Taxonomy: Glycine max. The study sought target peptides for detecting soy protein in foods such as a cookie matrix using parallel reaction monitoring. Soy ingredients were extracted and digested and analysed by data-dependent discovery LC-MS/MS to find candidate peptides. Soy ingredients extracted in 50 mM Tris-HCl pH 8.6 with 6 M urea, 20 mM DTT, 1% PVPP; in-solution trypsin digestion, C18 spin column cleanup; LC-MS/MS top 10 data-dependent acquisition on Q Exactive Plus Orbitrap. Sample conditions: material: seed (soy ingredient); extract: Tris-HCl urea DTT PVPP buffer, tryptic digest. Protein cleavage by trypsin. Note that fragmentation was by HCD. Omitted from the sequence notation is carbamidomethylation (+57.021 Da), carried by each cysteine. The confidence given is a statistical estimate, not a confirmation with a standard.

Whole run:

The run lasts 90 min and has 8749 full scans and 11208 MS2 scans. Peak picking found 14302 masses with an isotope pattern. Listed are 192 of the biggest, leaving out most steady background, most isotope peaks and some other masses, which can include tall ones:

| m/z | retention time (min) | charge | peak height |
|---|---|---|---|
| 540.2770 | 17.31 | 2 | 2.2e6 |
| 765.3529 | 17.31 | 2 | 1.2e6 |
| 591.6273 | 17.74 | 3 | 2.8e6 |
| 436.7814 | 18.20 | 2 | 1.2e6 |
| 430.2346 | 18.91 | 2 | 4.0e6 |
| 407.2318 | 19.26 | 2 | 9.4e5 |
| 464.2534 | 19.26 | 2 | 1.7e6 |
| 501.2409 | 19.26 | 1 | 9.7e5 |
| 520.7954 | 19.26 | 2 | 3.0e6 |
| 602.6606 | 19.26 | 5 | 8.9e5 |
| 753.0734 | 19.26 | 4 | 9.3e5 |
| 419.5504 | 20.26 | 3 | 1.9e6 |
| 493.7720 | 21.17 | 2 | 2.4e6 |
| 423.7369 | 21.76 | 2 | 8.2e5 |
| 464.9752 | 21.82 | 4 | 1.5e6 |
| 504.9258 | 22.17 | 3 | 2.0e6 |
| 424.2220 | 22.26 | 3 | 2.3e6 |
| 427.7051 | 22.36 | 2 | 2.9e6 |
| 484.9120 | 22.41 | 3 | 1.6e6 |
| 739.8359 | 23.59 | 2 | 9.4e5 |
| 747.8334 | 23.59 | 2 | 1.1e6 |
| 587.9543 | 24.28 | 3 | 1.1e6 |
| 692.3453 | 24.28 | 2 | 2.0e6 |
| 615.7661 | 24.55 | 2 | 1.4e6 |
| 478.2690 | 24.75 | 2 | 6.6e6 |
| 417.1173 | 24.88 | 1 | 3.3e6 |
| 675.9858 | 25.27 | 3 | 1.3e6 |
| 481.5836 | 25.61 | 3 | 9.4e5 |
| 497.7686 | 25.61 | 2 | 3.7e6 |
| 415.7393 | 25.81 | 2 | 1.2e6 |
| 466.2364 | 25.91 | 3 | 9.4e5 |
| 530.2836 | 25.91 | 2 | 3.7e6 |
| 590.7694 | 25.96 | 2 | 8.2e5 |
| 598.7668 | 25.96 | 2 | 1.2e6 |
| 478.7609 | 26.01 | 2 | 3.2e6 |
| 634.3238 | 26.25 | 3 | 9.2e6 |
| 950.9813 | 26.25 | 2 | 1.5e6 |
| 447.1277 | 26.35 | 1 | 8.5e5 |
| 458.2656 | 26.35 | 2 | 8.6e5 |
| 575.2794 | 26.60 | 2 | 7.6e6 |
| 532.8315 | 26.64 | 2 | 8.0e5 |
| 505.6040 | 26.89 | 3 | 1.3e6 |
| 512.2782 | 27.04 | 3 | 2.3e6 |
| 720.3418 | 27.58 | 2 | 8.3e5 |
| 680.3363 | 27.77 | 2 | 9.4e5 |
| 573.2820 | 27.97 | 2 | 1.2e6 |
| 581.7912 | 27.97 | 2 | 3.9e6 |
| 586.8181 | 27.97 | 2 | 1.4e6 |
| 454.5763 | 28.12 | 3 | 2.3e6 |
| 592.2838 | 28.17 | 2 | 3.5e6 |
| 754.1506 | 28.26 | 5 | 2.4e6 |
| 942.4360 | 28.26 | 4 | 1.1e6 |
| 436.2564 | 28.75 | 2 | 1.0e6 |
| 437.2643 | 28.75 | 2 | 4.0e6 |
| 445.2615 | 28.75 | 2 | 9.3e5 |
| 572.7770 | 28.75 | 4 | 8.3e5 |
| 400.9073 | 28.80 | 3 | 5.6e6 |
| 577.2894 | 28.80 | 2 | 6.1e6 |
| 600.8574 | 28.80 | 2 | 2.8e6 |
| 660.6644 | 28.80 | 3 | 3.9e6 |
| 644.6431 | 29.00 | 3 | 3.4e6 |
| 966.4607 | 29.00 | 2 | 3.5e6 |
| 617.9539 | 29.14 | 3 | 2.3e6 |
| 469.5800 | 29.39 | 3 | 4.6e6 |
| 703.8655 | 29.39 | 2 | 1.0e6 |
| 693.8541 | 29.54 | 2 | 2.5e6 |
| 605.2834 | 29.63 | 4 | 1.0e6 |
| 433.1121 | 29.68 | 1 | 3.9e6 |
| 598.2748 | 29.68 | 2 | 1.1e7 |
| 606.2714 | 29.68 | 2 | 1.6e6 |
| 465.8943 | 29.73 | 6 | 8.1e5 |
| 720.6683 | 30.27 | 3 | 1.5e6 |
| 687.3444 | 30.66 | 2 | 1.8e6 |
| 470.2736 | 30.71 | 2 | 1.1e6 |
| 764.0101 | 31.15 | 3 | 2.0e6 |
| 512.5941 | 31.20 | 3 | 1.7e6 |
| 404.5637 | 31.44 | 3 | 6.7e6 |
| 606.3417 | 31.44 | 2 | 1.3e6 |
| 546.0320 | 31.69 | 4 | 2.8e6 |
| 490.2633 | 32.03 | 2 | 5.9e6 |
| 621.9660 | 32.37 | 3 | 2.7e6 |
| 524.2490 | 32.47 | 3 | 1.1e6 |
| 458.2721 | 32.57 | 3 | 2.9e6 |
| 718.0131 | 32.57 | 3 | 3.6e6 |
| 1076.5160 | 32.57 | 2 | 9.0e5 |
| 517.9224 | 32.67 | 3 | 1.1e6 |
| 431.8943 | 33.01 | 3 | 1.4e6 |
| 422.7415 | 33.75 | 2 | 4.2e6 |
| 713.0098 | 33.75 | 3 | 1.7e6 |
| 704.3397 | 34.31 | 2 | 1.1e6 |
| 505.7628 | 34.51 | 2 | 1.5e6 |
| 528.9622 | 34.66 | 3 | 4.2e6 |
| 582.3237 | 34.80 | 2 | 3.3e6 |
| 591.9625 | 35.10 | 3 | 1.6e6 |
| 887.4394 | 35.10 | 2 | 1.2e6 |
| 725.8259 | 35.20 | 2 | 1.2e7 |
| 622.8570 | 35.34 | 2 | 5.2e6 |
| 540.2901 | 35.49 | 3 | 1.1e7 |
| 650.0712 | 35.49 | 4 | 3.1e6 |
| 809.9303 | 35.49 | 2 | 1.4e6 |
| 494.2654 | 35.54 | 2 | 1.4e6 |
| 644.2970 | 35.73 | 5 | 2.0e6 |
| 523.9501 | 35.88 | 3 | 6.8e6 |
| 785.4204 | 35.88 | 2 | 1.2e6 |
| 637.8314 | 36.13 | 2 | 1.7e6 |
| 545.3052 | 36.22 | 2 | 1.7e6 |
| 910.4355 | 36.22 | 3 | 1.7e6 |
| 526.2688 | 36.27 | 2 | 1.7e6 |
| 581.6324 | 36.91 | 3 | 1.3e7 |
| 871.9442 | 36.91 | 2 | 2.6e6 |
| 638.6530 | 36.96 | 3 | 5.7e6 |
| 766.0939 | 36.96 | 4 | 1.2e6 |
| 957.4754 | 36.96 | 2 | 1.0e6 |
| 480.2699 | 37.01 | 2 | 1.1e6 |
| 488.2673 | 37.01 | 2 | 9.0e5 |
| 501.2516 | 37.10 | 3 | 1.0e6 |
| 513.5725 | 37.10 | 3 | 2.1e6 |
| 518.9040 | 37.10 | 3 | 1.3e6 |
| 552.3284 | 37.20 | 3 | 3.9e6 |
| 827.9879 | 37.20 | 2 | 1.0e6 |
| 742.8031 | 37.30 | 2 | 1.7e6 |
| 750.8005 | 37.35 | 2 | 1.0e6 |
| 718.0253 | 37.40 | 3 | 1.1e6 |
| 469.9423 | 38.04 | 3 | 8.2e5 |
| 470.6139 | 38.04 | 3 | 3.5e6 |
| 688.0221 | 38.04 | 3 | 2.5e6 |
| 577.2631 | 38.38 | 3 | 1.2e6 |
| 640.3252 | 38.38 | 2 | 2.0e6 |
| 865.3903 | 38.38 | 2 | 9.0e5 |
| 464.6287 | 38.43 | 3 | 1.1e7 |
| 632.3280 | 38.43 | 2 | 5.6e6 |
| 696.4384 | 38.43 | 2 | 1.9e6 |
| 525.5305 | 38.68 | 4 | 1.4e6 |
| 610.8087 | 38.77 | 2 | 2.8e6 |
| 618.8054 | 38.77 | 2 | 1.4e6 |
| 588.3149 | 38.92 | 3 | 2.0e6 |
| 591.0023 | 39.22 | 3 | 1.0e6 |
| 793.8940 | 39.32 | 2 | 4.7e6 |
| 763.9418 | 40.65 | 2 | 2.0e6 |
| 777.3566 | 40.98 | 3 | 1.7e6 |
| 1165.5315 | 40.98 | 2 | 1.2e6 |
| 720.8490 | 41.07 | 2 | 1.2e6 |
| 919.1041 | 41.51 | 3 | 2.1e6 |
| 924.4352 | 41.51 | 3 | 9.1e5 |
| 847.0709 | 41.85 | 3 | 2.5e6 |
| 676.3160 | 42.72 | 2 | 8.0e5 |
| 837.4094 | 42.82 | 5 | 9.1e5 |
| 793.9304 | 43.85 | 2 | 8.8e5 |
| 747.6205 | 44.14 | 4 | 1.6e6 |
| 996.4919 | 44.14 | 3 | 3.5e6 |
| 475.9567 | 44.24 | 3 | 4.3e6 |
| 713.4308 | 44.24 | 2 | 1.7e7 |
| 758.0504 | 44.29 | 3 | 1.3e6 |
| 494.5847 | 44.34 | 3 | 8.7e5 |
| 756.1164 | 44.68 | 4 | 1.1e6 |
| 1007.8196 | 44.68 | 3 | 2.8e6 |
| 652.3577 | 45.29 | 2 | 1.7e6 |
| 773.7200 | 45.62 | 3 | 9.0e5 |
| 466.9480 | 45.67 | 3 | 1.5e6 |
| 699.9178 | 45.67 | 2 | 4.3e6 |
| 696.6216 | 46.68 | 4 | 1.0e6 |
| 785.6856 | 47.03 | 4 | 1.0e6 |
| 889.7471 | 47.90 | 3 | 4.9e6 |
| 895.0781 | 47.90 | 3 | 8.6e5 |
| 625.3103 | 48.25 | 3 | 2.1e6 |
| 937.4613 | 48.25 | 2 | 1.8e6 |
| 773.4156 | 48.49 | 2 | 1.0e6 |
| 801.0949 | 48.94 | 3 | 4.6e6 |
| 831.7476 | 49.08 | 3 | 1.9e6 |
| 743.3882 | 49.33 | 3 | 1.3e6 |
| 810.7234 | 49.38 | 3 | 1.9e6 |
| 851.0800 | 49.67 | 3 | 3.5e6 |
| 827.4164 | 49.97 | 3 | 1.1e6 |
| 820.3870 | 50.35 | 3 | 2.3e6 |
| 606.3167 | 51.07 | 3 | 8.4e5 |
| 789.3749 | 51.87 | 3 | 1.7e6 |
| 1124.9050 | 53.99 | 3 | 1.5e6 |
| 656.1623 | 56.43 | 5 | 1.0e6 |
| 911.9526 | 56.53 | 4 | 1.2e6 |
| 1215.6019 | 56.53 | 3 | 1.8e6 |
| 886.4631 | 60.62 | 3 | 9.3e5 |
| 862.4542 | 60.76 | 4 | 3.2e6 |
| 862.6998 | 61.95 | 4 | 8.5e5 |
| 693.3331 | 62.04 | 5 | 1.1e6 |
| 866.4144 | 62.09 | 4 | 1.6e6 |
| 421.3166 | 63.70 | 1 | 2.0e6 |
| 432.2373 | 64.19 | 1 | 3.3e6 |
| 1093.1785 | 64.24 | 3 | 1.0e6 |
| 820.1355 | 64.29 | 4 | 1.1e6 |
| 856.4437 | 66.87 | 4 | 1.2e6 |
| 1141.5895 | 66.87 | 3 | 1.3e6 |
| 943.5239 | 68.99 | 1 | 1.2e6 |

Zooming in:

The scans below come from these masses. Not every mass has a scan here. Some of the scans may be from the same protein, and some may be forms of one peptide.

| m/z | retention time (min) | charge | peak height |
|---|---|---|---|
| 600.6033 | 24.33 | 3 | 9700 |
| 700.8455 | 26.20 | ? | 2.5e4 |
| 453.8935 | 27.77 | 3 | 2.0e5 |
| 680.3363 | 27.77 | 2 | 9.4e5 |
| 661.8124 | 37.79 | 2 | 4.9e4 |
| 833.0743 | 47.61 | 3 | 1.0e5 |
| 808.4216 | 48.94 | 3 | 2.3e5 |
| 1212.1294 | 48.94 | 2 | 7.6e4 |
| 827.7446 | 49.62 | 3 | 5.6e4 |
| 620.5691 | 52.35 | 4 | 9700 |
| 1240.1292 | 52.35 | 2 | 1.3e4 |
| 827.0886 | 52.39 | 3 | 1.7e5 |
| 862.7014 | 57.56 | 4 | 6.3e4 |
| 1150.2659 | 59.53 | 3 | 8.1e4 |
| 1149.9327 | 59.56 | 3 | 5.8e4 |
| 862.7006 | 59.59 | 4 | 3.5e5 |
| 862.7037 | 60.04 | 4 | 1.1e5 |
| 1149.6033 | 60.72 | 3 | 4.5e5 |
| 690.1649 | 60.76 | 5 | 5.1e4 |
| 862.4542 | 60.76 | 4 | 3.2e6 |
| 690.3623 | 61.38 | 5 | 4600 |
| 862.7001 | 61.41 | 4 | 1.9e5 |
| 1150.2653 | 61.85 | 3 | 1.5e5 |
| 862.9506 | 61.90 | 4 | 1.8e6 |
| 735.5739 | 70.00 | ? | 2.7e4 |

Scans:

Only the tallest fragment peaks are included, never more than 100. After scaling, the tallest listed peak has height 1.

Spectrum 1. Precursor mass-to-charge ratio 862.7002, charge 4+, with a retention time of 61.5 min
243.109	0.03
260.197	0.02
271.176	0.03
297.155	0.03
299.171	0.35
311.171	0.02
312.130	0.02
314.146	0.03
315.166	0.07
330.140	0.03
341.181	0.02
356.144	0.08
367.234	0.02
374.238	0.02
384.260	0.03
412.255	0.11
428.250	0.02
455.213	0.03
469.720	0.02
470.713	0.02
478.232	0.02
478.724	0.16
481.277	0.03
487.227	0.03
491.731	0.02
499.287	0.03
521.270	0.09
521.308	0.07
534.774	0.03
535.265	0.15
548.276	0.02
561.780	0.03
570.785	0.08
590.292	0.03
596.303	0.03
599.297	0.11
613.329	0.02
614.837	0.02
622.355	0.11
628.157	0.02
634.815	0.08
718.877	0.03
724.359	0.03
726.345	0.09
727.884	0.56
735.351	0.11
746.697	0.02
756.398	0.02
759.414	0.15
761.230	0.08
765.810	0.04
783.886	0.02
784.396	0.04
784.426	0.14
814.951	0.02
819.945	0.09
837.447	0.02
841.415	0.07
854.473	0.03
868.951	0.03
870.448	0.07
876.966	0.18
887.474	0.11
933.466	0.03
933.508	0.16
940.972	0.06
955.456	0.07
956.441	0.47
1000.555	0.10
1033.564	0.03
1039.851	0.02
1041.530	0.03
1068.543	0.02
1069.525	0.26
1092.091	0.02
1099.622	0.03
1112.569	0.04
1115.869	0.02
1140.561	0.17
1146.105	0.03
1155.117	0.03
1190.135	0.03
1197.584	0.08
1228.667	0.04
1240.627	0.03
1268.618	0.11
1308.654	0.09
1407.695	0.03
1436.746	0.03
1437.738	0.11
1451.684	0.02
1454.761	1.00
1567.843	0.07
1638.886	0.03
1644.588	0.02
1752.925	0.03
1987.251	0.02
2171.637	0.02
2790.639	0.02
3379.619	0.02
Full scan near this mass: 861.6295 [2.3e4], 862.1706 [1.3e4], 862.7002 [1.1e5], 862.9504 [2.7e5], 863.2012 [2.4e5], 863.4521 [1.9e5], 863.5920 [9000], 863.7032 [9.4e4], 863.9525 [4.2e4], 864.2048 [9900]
Peptide candidates:
* TNDRPSIGN(deam)LAGANSLLNALPEEVIQHTFNLK (98%)
Labelled peaks:
- 1454.76: y12
- 727.88: y12 2+
- 956.44: b9
- 299.17: LNA internal
- 1069.53: b10
- 876.97: y15 2+
- 1140.56: b11
- 478.72: b9 2+
- 933.51: y16 2+
- 759.41: y6
- 535.27: b10 2+
- 784.43: y13 2+
- 887.47: y7
- 412.26: LLNA internal
- 599.30: b12 2+
- 1437.74: y12-NH3
- 1268.62: b13
- 735.35: b15 2+
- 622.36: y5
- 1000.56: y8
- 726.35: b15-H2O 2+
- 819.95: y14 2+
- 570.79: b11 2+
- 356.14: PEE internal
- 1197.58: b12
- 634.82: b13 2+
- 841.42: b8
- 315.17: NSL internal
- 1567.84: y13
- 521.31: y4
- 870.45: y7-NH3
- 940.97: b19 2+
- 784.40: b7
- 1112.57: a11
- 1228.67: y10
- 1240.63: a13
- 1099.62: y9
- 297.16: NSL-H2O internal
- 590.29: b12-H2O 2+
- 455.21: PEEV internal
- 1638.89: y14
- 561.78: b11-H2O 2+
- 487.23: b4
- 314.15: AGAN internal
- 1033.56: y18 2+
- 1436.75: y12-H2O
- 1190.14: y22 2+
- 1041.53: a10
- 330.14: GANS internal
- 1146.11: y21-NH3 2+
- 243.11: GAN internal
- 1752.93: y15
- 718.88: y12-H2O 2+
- 614.84: y10 2+
- 374.24: y3
- 469.72: b9-H2O 2+
- 260.20: y2
- 756.40: a7
- 428.25: NSLL internal
- 1451.68: b15-H2O

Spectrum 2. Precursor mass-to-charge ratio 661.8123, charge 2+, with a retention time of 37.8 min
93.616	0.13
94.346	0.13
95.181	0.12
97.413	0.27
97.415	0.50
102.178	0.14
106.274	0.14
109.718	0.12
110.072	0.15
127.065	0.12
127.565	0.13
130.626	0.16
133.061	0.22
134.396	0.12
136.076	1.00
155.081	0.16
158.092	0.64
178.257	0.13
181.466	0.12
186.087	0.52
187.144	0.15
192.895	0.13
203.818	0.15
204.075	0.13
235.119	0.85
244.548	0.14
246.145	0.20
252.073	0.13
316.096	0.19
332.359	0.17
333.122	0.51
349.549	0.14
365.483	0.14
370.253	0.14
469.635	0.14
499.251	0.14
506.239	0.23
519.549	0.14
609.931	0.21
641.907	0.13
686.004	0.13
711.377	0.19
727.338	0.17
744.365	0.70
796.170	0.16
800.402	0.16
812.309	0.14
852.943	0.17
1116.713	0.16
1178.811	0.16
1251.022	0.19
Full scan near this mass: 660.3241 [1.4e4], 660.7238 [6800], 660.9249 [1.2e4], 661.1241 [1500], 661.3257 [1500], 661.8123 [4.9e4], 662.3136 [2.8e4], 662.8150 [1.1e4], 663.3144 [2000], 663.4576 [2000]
Peptide candidates:
* NAM(ox)FVPHYTLN (99%)
Labelled peaks:
- 136.08: immonium Y
- 744.37: y6
- 158.09: a2
- 186.09: b2
- 333.12: b3
- 133.06: y1
- 246.15: y2
- 316.10: b3-NH3
- 727.34: y6-NH3
- 110.07: immonium H

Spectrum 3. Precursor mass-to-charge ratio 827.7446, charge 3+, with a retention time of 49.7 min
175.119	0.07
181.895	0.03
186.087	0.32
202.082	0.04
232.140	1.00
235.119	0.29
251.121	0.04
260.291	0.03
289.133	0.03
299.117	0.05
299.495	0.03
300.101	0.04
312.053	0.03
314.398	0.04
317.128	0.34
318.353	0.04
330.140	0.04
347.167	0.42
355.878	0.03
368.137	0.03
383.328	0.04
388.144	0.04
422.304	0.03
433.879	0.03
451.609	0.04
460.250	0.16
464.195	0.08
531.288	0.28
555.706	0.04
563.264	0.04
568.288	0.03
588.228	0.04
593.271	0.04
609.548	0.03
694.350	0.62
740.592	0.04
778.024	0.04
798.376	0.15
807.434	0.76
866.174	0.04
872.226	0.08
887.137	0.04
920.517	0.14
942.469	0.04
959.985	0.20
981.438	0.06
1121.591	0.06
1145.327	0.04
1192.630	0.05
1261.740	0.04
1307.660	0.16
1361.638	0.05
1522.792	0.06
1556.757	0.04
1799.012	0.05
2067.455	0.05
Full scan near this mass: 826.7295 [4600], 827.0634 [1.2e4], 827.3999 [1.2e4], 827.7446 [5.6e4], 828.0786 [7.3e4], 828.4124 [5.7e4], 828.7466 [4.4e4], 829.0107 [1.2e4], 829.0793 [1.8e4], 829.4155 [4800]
Peptide candidates:
* NAMFVPHYTLN(deam)ANSIIYALN(deam)GR (99%)
Labelled peaks:
- 232.14: y2
- 807.43: y7
- 694.35: y6
- 347.17: y3
- 317.13: b3
- 186.09: b2
- 235.12: PH internal
- 531.29: y5
- 959.99: y17 2+
- 460.25: y4
- 1307.66: y12
- 920.52: y8
- 464.20: b4
- 175.12: y1
- 1121.59: y10
- 1192.63: y11
- 299.12: b3-H2O
- 202.08: NS internal
- 300.10: b3-NH3
- 330.14: y3-NH3
- 388.14: N(deam)ANS internal
- 563.26: b5
- 289.13: a3

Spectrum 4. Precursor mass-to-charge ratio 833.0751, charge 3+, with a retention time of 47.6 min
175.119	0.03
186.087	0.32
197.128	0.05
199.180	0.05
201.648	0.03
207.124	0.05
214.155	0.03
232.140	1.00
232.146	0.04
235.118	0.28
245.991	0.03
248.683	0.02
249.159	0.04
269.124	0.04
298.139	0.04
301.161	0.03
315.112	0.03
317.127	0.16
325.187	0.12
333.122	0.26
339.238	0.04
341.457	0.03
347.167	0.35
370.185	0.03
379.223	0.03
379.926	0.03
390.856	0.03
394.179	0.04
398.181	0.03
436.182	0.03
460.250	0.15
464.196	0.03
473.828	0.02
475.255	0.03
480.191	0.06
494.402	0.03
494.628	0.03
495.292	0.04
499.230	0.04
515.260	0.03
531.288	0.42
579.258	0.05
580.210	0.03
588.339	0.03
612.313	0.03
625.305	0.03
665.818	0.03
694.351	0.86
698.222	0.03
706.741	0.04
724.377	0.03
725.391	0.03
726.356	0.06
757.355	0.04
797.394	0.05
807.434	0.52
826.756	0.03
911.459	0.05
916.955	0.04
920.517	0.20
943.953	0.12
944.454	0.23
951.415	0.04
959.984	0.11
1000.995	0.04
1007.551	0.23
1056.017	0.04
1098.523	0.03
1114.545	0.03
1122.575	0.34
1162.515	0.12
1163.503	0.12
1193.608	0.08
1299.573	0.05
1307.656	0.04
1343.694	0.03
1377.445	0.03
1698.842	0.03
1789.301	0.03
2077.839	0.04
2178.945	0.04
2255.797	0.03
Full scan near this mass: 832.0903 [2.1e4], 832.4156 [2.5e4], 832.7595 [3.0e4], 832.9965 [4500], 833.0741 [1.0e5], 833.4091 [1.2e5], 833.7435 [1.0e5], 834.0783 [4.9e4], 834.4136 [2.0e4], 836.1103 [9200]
Relative to scan 3, this peptide measures about 15.99 Da heavier. The peaks in common include that scan's y3, y4, y5, y6, y7, y8, y12 and y17 2+. Moved by the same mass: that scan's b3 to 333.12, b4 to 480.19, b5 to 579.26.
Peptide candidates:
* NAM(ox)FVPHYTLNAN(deam)SIIYALN(deam)GR (99%)
Labelled peaks:
- 232.14: y2
- 694.35: y6
- 807.43: y7
- 531.29: y5
- 347.17: y3
- 1122.58: y10
- 186.09: b2
- 235.12: PH internal
- 333.12: b3
- 1007.55: y9
- 920.52: y8
- 460.25: y4
- 959.98: y17 2+
- 1193.61: y11
- 726.36: PHYTLN internal
- 480.19: b4
- 207.12: PH-CO internal
- 579.26: b5
- 197.13: VP internal
- 911.46: y16 2+
- 1307.66: y12
- 394.18: M(ox)FV internal
- 499.23: PHYT internal
- 269.12: b3-CH4SO
- 612.31: b6-CH4SO
- 175.12: y1
- 515.26: b5-CH4SO
- 315.11: b3-H2O
- 398.18: b7-H2O 2+

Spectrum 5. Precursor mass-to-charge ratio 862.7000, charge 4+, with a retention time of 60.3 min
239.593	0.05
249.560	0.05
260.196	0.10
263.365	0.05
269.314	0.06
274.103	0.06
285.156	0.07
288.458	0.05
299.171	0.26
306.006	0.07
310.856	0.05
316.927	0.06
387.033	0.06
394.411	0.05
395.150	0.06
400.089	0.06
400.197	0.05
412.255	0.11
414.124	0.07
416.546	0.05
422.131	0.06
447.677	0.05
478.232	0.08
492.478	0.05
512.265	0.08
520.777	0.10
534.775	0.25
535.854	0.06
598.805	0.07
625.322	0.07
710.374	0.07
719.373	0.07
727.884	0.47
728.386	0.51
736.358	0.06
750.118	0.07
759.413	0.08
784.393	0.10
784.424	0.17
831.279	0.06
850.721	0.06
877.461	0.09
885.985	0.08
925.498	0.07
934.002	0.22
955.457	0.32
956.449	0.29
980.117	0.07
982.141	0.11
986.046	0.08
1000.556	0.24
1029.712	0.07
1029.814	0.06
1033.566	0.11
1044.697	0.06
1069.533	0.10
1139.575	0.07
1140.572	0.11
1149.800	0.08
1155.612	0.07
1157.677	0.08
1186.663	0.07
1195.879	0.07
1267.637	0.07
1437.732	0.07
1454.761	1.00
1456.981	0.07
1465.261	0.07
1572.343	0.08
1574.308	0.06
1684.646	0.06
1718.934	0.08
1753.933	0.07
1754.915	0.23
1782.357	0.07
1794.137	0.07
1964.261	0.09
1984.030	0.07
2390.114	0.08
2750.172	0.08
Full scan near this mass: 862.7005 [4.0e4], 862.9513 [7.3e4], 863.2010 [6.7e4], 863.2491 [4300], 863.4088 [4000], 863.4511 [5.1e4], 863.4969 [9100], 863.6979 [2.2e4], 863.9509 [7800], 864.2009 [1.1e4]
Peptide candidates:
* TNDRPSIGNLAGANSLLN(deam)ALPEEVIQHTFNLK (40%)
Labelled peaks:
- 1454.76: y12
- 728.39: y12 2+ M+1
- 727.88: y12 2+
- 955.46: b9
- 299.17: NLA internal
- 534.78: b10 2+
- 1000.56: y8
- 934.00: y16 2+
- 784.42: y13 2+
- 784.39: b7
- 260.20: y2
- 877.46: y15 2+
- 478.23: b9 2+
- 759.41: y6
- 1267.64: b13
- 1139.58: b11
- 598.81: b12 2+
- 719.37: y12-NH3 2+
- 625.32: b13-H2O 2+
- 285.16: IGN internal
- 1437.73: y12-NH3

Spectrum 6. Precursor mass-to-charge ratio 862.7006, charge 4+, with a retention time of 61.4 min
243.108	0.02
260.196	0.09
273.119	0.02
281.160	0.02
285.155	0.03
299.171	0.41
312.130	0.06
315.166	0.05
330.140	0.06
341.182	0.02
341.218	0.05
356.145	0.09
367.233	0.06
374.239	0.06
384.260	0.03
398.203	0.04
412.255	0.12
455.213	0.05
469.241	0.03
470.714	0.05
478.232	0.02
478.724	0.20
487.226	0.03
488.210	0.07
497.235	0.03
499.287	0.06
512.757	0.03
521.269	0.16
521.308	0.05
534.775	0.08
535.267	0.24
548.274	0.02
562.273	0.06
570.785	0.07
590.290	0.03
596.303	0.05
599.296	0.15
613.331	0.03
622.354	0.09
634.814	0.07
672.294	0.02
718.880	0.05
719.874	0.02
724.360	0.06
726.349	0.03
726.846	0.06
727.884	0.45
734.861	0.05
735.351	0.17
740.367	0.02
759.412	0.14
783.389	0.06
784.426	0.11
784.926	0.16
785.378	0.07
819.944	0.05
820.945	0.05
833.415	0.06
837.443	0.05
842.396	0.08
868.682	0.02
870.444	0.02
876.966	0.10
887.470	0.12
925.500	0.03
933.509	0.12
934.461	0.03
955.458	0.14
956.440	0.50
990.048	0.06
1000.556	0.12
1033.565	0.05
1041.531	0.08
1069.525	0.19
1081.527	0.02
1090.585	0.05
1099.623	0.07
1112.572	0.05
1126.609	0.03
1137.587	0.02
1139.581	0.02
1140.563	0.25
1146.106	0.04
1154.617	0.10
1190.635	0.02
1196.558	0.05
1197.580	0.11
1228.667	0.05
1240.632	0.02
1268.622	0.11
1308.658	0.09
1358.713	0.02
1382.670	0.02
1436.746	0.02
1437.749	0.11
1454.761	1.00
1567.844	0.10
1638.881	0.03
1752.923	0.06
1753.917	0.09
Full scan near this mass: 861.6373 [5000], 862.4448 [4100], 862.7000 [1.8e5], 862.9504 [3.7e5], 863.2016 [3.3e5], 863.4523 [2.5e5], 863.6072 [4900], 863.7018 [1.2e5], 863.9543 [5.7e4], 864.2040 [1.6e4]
Same precursor as scan 1 and at about the same time. A modification may sit on another residue here, which would move the fragments between the two sites. Shared peaks include scan 1's y13, y13 2+, y14, y14 2+, y15, y15 2+, y16 2+ and y18 2+.
Peptide candidates:
* TN(deam)DRPSIGNLAGANSLLNALPEEVIQHTFNLK (95%)
Labelled peaks:
- 1454.76: y12
- 956.44: b9
- 727.88: y12 2+
- 299.17: NLA internal
- 1140.56: b11
- 535.27: b10 2+
- 478.72: b9 2+
- 1069.53: b10
- 735.35: b15 2+
- 784.93: y13 2+ M+1
- 599.30: b12 2+
- 759.41: y6
- 933.51: y16 2+
- 887.47: y7
- 1000.56: y8
- 412.26: LLNA internal
- 784.43: y13 2+
- 1197.58: b12
- 1268.62: b13
- 876.97: y15 2+
- 1567.84: y13
- 1154.62: y21 2+
- 356.15: PEE internal
- 260.20: y2
- 622.35: y5
- 1753.92: y15 M+1
- 842.40: b8
- 1041.53: a10
- 1099.62: y9
- 570.79: b11 2+
- 785.38: b7
- 634.81: b13 2+
- 488.21: b4
- 1752.92: y15
- 330.14: GANS internal
- 990.05: y17 2+
- 562.27: b11-NH3 2+
- 374.24: y3
- 1090.59: y19 2+
- 521.31: y4
- 455.21: PEEV internal
- 1228.67: y10
- 837.44: y31 4+
- 819.94: y14 2+
- 718.88: y12-H2O 2+
- 1033.57: y18 2+
- 341.22: LLN internal
- 1112.57: a11
- 315.17: NSL internal
- 1146.11: y21-NH3 2+
- 469.24: PSIGN internal
- 726.35: b15-H2O 2+
- 285.16: IGN internal
- 1638.88: y14
- 590.29: b12-H2O 2+
- 273.12: ANS internal
- 1382.67: b14
- 243.11: GAN internal
- 1436.75: y12-H2O
- 1240.63: a13
- 672.29: b6
- 870.44: y7-NH3

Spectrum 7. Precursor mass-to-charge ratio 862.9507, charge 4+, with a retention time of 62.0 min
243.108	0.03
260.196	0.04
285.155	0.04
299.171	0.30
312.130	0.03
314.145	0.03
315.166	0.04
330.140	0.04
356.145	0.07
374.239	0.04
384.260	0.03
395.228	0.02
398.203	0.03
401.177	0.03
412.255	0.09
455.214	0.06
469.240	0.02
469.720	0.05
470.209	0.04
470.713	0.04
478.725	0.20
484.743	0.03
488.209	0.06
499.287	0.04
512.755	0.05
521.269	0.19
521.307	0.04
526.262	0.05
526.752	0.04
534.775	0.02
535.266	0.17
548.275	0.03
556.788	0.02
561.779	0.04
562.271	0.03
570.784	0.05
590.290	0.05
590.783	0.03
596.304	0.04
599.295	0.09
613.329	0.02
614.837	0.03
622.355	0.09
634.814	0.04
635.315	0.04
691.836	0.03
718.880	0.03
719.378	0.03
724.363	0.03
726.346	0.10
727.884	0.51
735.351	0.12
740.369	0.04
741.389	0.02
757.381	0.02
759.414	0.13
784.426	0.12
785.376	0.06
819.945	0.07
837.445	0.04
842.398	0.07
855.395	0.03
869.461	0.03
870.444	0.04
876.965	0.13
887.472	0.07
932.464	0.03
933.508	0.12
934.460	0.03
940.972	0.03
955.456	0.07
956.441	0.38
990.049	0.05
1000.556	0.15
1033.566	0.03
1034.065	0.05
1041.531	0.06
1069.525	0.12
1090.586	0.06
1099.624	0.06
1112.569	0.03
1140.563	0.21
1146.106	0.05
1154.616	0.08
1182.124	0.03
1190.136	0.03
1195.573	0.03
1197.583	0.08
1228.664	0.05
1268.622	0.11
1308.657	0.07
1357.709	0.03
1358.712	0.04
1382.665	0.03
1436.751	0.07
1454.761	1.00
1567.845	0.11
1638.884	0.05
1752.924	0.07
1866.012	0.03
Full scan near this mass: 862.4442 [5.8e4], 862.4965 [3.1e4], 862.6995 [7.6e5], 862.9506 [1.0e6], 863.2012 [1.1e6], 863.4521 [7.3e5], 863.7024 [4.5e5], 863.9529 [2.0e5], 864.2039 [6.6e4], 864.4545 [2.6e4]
Peptide candidates:
* TN(deam)DRPSIGNLAGANSLLNALPEEVIQHTFNLK picked at isotope +1 (90%)
Labelled peaks:
- 1454.76: y12
- 727.88: y12 2+
- 956.44: b9
- 299.17: NLA internal
- 1140.56: b11
- 478.73: b9 2+
- 535.27: b10 2+
- 1000.56: y8
- 876.97: y15 2+
- 759.41: y6
- 933.51: y16 2+
- 1069.53: b10
- 735.35: b15 2+
- 784.43: y13 2+
- 1268.62: b13
- 1567.85: y13
- 726.35: b15-H2O 2+
- 622.36: y5
- 599.30: b12 2+
- 412.26: LLNA internal
- 1197.58: b12
- 1154.62: y21 2+
- 1436.75: y12-H2O
- 1752.92: y15
- 842.40: b8
- 887.47: y7
- 356.15: PEE internal
- 819.95: y14 2+
- 1099.62: y9
- 1090.59: y19 2+
- 785.38: b7
- 1041.53: a10
- 455.21: PEEV internal
- 488.21: b4
- 1034.07: y18 2+ M+1
- 990.05: y17 2+
- 590.29: b12-H2O 2+
- 1638.88: y14
- 469.72: b9-H2O 2+
- 1146.11: y21-NH3 2+
- 570.78: b11 2+
- 526.26: b10-H2O 2+
- 1228.66: y10
- 330.14: GANS internal
- 374.24: y3
- 285.16: IGN internal
- 315.17: NSL internal
- 561.78: b11-H2O 2+
- 526.75: b10-NH3 2+
- 521.31: y4
- 870.44: y7-NH3
- 260.20: y2
- 635.32: b13 2+ M+1
- 634.81: b13 2+
- 470.71: b9-NH3 2+ M+1
- 1358.71: y11 M+1
- 470.21: b9-NH3 2+
- 691.84: b14 2+
- 719.38: y12-H2O 2+ M+1
- 940.97: b19 2+
- 562.27: b11-NH3 2+
- 1382.67: b14
- 1866.01: y16
- 243.11: GAN internal
- 1357.71: y11
- 869.46: y24 3+
- 932.46: b19-NH3 2+
- 1112.57: a11
- 1033.57: y18 2+
- 590.78: b12-NH3 2+
- 1190.14: y22 2+
- 614.84: y10 2+
- 718.88: y12-H2O 2+
- 314.15: AGAN internal
- 757.38: a7
- 469.24: PSIGN internal

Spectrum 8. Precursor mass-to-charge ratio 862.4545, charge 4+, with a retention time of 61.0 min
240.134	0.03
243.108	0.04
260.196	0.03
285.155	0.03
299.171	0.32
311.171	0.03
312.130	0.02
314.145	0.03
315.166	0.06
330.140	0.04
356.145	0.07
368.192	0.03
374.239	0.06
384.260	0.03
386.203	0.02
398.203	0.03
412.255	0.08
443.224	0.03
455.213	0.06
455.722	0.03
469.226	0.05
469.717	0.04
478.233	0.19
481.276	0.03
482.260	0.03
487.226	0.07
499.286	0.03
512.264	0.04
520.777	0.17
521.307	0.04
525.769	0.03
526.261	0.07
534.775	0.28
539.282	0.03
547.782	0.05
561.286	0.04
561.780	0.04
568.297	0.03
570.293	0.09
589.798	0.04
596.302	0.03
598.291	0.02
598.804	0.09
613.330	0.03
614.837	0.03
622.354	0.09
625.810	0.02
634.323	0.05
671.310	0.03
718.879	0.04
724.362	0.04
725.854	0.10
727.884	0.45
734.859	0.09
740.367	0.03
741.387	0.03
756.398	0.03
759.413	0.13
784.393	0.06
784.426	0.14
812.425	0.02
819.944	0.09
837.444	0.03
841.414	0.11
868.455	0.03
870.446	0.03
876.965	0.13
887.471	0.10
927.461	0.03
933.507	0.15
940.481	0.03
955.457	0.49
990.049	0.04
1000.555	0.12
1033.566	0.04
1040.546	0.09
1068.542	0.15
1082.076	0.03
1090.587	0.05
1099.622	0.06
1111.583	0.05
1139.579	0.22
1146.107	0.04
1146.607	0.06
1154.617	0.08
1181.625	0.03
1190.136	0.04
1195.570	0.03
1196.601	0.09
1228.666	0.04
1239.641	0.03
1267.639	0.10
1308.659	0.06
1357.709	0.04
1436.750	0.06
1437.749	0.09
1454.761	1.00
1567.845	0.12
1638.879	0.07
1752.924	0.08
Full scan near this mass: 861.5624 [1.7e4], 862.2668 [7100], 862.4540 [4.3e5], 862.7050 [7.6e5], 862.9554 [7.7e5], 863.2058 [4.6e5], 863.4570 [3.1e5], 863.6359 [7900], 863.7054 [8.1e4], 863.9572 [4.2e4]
Against scan 1, this peptide measures about 0.98 Da lighter. Recurring here: scan 1's y13 2+, y14, y14 2+, y15, y15 2+, y16 2+, y18 2+ and y22 2+. Moved by the same mass, divided by the ion's charge: that scan's b9 to 955.46, b9 2+ to 478.23, b10 to 1068.54, b10 2+ to 534.78, b11 to 1139.58.
Peptide candidates:
* TNDRPSIGNLAGANSLLNALPEEVIQHTFNLK (99%)
Labelled peaks:
- 1454.76: y12
- 955.46: b9
- 727.88: y12 2+
- 299.17: NLA internal
- 534.78: b10 2+
- 1139.58: b11
- 478.23: b9 2+
- 1068.54: b10
- 933.51: y16 2+
- 784.43: y13 2+
- 759.41: y6
- 876.97: y15 2+
- 1567.85: y13
- 1000.56: y8
- 841.41: b8
- 1267.64: b13
- 887.47: y7
- 725.85: b15-H2O 2+
- 819.94: y14 2+
- 570.29: b11 2+
- 622.35: y5
- 598.80: b12 2+
- 1196.60: b12
- 734.86: b15 2+
- 1040.55: a10
- 1437.75: y12-H2O M+1
- 1752.92: y15
- 1154.62: y21 2+
- 412.26: LLNA internal
- 487.23: b4
- 1638.88: y14
- 356.15: PEE internal
- 526.26: b10-NH3 2+
- 1146.61: y21-NH3 2+ M+1
- 1099.62: y9
- 455.21: PEEV internal
- 784.39: b7
- 374.24: y3
- 1436.75: y12-H2O
- 315.17: NSL internal
- 469.23: b9-H2O 2+
- 634.32: b13 2+
- 1090.59: y19 2+
- 1111.58: a11
- 1228.67: y10
- 469.72: b9-NH3 2+
- 1033.57: y18 2+
- 561.78: b11-NH3 2+
- 1190.14: y22 2+
- 561.29: b11-H2O 2+
- 521.31: y4
- 589.80: b12-H2O 2+
- 243.11: GAN internal
- 1146.11: y21-NH3 2+
- 330.14: GANS internal
- 718.88: y12-H2O 2+
- 1357.71: y11
- 990.05: y17 2+
- 568.30: PEEVI internal
- 940.48: b19 2+
- 525.77: b10-H2O 2+
- 260.20: y2
- 756.40: a7
- 868.46: y15-NH3 2+
- 614.84: y10 2+
- 1181.63: y22-NH3 2+
- 870.45: y7-NH3
- 1082.08: y19-NH3 2+
- 1239.64: a13
- 671.31: b6
- 285.16: IGN internal
- 927.46: a9
- 314.15: AGAN internal
- 386.20: ANSL internal
- 625.81: b13-NH3 2+

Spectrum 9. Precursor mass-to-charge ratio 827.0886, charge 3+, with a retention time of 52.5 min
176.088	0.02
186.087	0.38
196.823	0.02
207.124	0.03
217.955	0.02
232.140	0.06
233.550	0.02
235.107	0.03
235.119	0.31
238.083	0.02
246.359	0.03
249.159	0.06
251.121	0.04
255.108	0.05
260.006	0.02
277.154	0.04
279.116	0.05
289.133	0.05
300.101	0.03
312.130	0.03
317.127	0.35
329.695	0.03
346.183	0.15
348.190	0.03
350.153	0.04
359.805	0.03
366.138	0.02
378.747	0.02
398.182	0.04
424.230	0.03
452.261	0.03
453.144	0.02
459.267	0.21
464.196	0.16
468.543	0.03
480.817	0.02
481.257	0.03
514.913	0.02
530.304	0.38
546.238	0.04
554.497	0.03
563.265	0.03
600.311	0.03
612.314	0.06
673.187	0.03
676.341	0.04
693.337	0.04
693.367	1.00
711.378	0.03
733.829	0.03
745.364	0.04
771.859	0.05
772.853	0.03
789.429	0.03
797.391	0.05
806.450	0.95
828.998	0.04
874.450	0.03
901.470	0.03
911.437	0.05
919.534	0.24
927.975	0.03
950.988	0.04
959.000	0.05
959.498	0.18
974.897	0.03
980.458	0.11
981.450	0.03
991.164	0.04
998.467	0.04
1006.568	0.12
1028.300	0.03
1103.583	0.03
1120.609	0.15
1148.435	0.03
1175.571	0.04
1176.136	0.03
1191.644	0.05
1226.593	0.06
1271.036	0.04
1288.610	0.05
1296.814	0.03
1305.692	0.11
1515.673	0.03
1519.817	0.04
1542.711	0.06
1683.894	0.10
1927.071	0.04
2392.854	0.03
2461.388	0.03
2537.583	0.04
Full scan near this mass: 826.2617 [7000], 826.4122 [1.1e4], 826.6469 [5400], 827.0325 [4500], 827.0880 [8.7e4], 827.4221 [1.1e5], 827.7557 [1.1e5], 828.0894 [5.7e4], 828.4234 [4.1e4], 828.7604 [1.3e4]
Compared with scan 3, the neutral mass is about 1.97 Da lighter. Recurring here: scan 3's b2, b3, b4, b5 and y2. Moved by the same mass, divided by the ion's charge: that scan's y12 to 1305.69, y17 2+ to 959.00.
Peptide candidates:
* NAMFVPHYTLNANSIIYALNGR (99%)
Labelled peaks:
- 693.37: y6
- 806.45: y7
- 186.09: b2
- 530.30: y5
- 317.13: b3
- 235.12: PH internal
- 919.53: y8
- 459.27: y4
- 464.20: b4
- 346.18: y3
- 1120.61: y10
- 1006.57: y9
- 1305.69: y12
- 1542.71: b14-H2O
- 612.31: PHYTL internal
- 232.14: y2
- 249.16: IY-CO internal
- 279.12: MF internal
- 1191.64: y11
- 771.86: b14-H2O 2+
- 1288.61: b11
- 959.00: y17 2+
- 289.13: a3
- 277.15: IY internal
- 1519.82: y14
- 350.15: AMF internal
- 546.24: b5-NH3
- 251.12: MF-CO internal
- 676.34: y6-NH3
- 398.18: PHY internal
- 348.19: IYA internal
- 1103.58: y10-NH3
- 207.12: PH-CO internal
- 901.47: y16-H2O 2+
- 563.27: b5
- 789.43: y7-NH3
- 235.11: YA internal
- 300.10: b3-NH3
- 481.26: FVPH internal

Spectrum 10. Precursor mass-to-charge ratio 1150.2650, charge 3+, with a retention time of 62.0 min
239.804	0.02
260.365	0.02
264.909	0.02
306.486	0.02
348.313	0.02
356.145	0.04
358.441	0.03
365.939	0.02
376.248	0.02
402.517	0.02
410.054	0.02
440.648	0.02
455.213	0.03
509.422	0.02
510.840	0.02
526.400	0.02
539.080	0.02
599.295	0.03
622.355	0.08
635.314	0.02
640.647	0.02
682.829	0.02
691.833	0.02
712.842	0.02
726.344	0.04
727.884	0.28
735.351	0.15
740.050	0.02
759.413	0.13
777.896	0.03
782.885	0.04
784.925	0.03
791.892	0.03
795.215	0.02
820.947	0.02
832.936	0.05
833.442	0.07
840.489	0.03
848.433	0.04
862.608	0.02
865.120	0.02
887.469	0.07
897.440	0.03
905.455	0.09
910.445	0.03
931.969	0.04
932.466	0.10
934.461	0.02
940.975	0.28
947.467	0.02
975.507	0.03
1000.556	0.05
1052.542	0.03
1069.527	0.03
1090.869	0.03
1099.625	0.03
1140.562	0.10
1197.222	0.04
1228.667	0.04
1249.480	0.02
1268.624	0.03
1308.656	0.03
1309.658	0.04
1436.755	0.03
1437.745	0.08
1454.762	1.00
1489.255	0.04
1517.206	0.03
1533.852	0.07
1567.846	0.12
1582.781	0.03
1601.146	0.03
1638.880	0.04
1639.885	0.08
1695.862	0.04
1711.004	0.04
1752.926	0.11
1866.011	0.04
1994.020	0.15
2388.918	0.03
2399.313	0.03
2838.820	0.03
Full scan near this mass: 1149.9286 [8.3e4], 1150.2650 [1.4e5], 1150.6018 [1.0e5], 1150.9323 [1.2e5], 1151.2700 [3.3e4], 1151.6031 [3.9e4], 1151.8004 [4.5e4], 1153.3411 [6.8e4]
Peptide candidates:
* TN(deam)DRPSIGNLAGANSLLNALPEEVIQHTFNLK picked at isotope +1 (90%)
Labelled peaks:
- 1454.76: y12
- 940.98: b19 2+
- 727.88: y12 2+
- 735.35: b15 2+
- 1994.02: b20
- 759.41: y6
- 1567.85: y13
- 1752.93: y15
- 1140.56: b11
- 932.47: b19-NH3 2+
- 905.46: b18 2+
- 1437.75: y12-NH3
- 1639.89: y14 M+1
- 622.36: y5
- 887.47: y7
- 1000.56: y8
- 1866.01: y16
- 1638.88: y14
- 848.43: b17 2+
- 1228.67: y10
- 356.15: PEE internal
- 726.34: b15-H2O 2+
- 1695.86: b17
- 782.89: b16-H2O 2+
- 931.97: b19-H2O 2+
- 1582.78: b16
- 1069.53: b10
- 1099.63: y9
- 1436.76: y12-H2O
- 791.89: b16 2+
- 455.21: PEEV internal
- 599.30: b12 2+
- 1268.62: b13
- 691.83: b14 2+
- 682.83: b14-H2O 2+

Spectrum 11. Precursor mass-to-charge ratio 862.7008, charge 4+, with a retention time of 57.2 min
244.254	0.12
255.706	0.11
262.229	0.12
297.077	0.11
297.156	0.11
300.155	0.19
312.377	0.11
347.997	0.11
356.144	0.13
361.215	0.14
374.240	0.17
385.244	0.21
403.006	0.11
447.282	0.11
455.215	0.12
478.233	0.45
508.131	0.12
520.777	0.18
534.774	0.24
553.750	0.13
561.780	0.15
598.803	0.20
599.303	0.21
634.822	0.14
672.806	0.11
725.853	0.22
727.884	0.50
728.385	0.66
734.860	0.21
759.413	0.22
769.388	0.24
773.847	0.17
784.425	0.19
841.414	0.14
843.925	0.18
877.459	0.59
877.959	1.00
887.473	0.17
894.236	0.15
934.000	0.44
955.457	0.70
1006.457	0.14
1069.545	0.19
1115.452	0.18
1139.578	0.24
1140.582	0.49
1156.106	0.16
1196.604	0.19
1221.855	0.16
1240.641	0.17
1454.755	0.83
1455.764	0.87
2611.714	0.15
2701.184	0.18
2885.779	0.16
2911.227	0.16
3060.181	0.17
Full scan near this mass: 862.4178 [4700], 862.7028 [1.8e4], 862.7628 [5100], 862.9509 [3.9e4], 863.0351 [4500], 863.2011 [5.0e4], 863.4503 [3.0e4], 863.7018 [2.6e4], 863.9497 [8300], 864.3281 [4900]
Peptide candidates:
* TNDRPSIGNLAGANSLLN(deam)ALPEEVIQHTFNLK (40%)
Labelled peaks:
- 877.96: y15 2+ M+1
- 1455.76: y12 M+1
- 1454.76: y12
- 955.46: b9
- 728.39: y12 2+ M+1
- 877.46: y15 2+
- 727.88: y12 2+
- 478.23: b9 2+
- 934.00: y16 2+
- 1139.58: b11
- 534.77: b10 2+
- 725.85: b15-H2O 2+
- 759.41: y6
- 734.86: b15 2+
- 599.30: b12 2+ M+1
- 598.80: b12 2+
- 1196.60: b12
- 784.43: y13 2+
- 300.16: LN(deam)A internal
- 887.47: y7
- 374.24: y3
- 561.78: b11-NH3 2+
- 841.41: b8
- 356.14: PEE internal
- 455.22: PEEV internal

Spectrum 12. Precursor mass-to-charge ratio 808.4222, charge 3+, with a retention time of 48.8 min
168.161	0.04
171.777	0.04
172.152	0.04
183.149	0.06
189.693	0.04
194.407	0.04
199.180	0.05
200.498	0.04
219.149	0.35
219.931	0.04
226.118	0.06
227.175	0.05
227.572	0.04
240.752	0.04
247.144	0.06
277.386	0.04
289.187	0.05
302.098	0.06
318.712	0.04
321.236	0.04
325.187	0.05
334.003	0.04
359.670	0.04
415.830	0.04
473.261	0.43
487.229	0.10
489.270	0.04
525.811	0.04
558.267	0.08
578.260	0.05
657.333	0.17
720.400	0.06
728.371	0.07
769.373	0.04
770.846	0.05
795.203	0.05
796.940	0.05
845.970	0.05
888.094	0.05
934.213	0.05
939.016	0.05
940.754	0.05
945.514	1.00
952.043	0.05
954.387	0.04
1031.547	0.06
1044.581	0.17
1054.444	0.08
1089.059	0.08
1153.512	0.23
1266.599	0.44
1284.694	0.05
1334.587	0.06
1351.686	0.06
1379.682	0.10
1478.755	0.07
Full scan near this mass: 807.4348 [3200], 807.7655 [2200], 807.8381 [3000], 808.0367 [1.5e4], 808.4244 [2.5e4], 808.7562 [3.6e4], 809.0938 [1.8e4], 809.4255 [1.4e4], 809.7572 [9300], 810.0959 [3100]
Peptide candidates:
* VFDGELQEGGVLIVPQNFAVAAK + a sodium ion in place of a proton (+21.982 Da) (site open) (40%)
Labelled peaks:
- 945.51: y9
- 1266.60: b12
- 473.26: y9 2+
- 219.15: a2
- 1153.51: b11
- 1044.58: y10
- 657.33: PQNFAV internal
- 487.23: PQNF internal
- 1379.68: b13
- 558.27: PQNFA internal
- 1054.44: b10
- 1089.06: y21 2+
- 1478.76: b14
- 720.40: y7
- 247.14: b2
- 1031.55: y20 2+
- 1351.69: a13
- 226.12: PQ internal
- 227.18: LI internal
- 289.19: y3
- 199.18: LI-CO internal
- 325.19: VPQ internal

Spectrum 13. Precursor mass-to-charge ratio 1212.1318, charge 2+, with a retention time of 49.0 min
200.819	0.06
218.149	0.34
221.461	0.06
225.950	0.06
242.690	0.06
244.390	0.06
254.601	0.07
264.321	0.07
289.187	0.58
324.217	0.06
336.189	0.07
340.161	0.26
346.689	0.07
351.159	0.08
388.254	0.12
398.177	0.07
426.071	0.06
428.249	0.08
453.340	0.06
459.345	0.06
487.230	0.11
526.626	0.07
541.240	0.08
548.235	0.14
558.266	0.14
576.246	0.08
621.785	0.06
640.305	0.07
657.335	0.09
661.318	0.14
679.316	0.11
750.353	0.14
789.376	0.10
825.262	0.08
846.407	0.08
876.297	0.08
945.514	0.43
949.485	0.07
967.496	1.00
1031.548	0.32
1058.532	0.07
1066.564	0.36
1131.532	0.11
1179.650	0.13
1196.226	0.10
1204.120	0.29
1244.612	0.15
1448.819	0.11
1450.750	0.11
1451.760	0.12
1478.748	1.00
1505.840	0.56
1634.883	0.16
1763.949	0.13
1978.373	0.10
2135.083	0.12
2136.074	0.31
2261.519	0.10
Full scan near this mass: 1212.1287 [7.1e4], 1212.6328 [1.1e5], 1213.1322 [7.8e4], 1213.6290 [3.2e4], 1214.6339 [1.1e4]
Peptide candidates: unidentified

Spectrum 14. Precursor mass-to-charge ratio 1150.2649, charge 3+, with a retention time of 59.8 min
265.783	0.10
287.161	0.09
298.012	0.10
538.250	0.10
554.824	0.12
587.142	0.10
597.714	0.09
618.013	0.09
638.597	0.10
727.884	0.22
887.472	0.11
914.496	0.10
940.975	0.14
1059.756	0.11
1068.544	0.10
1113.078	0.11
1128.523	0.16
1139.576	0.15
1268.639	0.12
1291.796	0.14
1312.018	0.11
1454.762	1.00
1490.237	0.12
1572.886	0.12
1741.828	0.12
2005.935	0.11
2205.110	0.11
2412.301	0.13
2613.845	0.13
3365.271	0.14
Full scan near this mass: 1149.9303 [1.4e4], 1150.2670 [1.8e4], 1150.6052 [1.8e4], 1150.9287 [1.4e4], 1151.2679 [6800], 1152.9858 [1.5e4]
Peptide candidates:
* TNDRPSIGNLAGAN(deam)SLLNALPEEVIQHTFNLK picked at isotope +1 (35%)
* TNDRPSIGNLAGANSLLN(deam)ALPEEVIQHTFNLK picked at isotope +1 (25%)
Labelled peaks (best match):
- 1454.76: y12
- 727.88: y12 2+
- 1139.58: b11
- 940.98: b19 2+
- 887.47: y7
- 1068.54: b10

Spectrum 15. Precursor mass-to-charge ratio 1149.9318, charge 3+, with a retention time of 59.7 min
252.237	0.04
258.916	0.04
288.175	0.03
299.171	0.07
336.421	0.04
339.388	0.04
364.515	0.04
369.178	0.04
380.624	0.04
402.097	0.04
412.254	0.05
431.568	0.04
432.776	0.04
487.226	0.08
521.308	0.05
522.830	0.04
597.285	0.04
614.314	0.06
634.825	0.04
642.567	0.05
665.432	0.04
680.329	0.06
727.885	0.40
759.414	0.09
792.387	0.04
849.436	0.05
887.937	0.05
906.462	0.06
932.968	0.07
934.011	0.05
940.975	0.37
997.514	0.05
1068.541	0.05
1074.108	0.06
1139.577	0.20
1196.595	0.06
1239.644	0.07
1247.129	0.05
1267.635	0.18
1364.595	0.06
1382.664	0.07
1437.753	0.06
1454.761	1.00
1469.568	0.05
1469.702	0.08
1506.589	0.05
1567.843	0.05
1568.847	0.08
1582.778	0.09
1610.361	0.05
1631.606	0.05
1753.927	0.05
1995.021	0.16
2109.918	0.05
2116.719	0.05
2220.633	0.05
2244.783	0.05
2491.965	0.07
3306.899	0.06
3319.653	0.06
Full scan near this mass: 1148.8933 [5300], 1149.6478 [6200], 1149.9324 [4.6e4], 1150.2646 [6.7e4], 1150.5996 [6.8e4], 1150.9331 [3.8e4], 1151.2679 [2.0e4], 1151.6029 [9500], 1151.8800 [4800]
Same neutral mass as scan 6, in a different charge state, but 2 min earlier. A modification may sit on another residue here, which would move the fragments between the two sites. Recurring here: that scan's b14, y4, y6, y12, y12 2+ and y13.
Peptide candidates:
* TNDRPSIGNLAGAN(deam)SLLNALPEEVIQHTFNLK (90%)
Labelled peaks:
- 1454.76: y12
- 727.89: y12 2+
- 940.98: b19 2+
- 1139.58: b11
- 1267.64: b13
- 759.41: y6
- 1582.78: b16
- 1568.85: y13 M+1
- 487.23: b4
- 1469.70: b15
- 299.17: NLA internal
- 1382.66: b14
- 1239.64: a13
- 1196.60: b12
- 1567.84: y13
- 1068.54: b10
- 521.31: y4
- 412.25: LLNA internal
- 997.51: b20 2+

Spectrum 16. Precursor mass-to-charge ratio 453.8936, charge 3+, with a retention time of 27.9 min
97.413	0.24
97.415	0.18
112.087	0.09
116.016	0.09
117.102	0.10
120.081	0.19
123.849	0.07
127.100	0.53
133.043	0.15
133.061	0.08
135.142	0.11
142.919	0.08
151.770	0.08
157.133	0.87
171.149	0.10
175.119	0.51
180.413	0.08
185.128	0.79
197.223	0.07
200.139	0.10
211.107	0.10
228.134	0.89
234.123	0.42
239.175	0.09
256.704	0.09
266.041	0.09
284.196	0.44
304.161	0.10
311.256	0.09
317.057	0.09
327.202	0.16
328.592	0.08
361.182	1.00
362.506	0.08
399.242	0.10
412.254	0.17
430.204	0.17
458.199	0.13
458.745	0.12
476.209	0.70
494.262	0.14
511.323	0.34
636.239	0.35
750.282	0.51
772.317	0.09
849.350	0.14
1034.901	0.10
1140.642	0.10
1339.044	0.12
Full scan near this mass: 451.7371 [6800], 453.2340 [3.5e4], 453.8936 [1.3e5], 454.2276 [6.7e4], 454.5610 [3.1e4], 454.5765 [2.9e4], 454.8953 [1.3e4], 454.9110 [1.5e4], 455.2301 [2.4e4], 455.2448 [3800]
Peptide candidates:
* ALVQVVNCN(deam)GER (99%)
Labelled peaks:
- 361.18: y3
- 228.13: VQ internal
- 157.13: a2
- 185.13: b2
- 476.21: y4
- 750.28: y6
- 175.12: y1
- 284.20: b3
- 636.24: y5
- 511.32: b5
- 412.25: b4
- 327.20: VQV internal
- 133.04: immonium C(cam)
- 849.35: y7
- 458.20: y4-H2O
- 304.16: y2
- 200.14: VQ-CO internal
- 112.09: immonium R-NH3

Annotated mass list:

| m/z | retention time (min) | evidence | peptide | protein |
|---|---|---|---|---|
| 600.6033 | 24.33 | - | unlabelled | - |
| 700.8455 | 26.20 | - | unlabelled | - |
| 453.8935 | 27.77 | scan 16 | ALVQVVNCN(deam)GER | GY2 (or a close relative) |
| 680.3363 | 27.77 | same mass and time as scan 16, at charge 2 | ALVQVVNCN(deam)GER | GY2 (or a close relative) |
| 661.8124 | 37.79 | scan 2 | NAM(ox)FVPHYTLN | GY2 |
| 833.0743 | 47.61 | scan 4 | NAM(ox)FVPHYTLNAN(deam)SIIYALN(deam)GR | GY2 |
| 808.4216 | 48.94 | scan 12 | VFDGELQEGGVLIVPQNFAVAAK + a sodium ion in place of a proton (+21.982 Da) (site open) (only a guess) | GY2, if the peptide is right |
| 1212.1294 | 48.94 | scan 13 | unlabelled | - |
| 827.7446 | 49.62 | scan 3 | NAMFVPHYTLN(deam)ANSIIYALN(deam)GR | GY2 |
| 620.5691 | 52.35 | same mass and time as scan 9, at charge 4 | NAMFVPHYTLNANSIIYALNGR | GY2 |
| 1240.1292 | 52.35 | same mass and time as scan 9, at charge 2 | NAMFVPHYTLNANSIIYALNGR | GY2 |
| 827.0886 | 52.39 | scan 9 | NAMFVPHYTLNANSIIYALNGR | GY2 |
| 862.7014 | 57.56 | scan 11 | TNDRPSIGNLAGANSLLN(deam)ALPEEVIQHTFNLK (only a guess) | GY2, if the peptide is right |
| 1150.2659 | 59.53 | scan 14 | TNDRPSIGNLAGAN(deam)SLLNALPEEVIQHTFNLK picked at isotope +1 (only a guess) | GY2, if the peptide is right |
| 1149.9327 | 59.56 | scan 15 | TNDRPSIGNLAGAN(deam)SLLNALPEEVIQHTFNLK | GY2 |
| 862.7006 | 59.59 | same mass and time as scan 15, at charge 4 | TNDRPSIGNLAGAN(deam)SLLNALPEEVIQHTFNLK | GY2 |
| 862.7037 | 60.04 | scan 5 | TNDRPSIGNLAGANSLLN(deam)ALPEEVIQHTFNLK (only a guess) | GY2, if the peptide is right |
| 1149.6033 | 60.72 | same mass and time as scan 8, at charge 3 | TNDRPSIGNLAGANSLLNALPEEVIQHTFNLK | GY2 |
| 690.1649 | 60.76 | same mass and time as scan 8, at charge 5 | TNDRPSIGNLAGANSLLNALPEEVIQHTFNLK | GY2 |
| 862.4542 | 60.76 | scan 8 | TNDRPSIGNLAGANSLLNALPEEVIQHTFNLK | GY2 |
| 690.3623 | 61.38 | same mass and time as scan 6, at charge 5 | TN(deam)DRPSIGNLAGANSLLNALPEEVIQHTFNLK | GY2 |
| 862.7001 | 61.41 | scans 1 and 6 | TNDRPSIGN(deam)LAGANSLLNALPEEVIQHTFNLK | GY2 |
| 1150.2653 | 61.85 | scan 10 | TN(deam)DRPSIGNLAGANSLLNALPEEVIQHTFNLK picked at isotope +1 | GY2 |
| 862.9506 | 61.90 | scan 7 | TN(deam)DRPSIGNLAGANSLLNALPEEVIQHTFNLK picked at isotope +1 | GY2 |
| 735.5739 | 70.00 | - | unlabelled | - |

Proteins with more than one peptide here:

- Scans 1, 2, 3, 4, 6, 7, 8, 9, 10, 15 and 16: 4 peptides of Glycinin G2 (GY2, P04405). These scans cover residues 357-390 and 426-457 of its 485 residues. 1 of the peptides could also come from a close relative. Scans 5, 11, 12 and 14 may belong here too.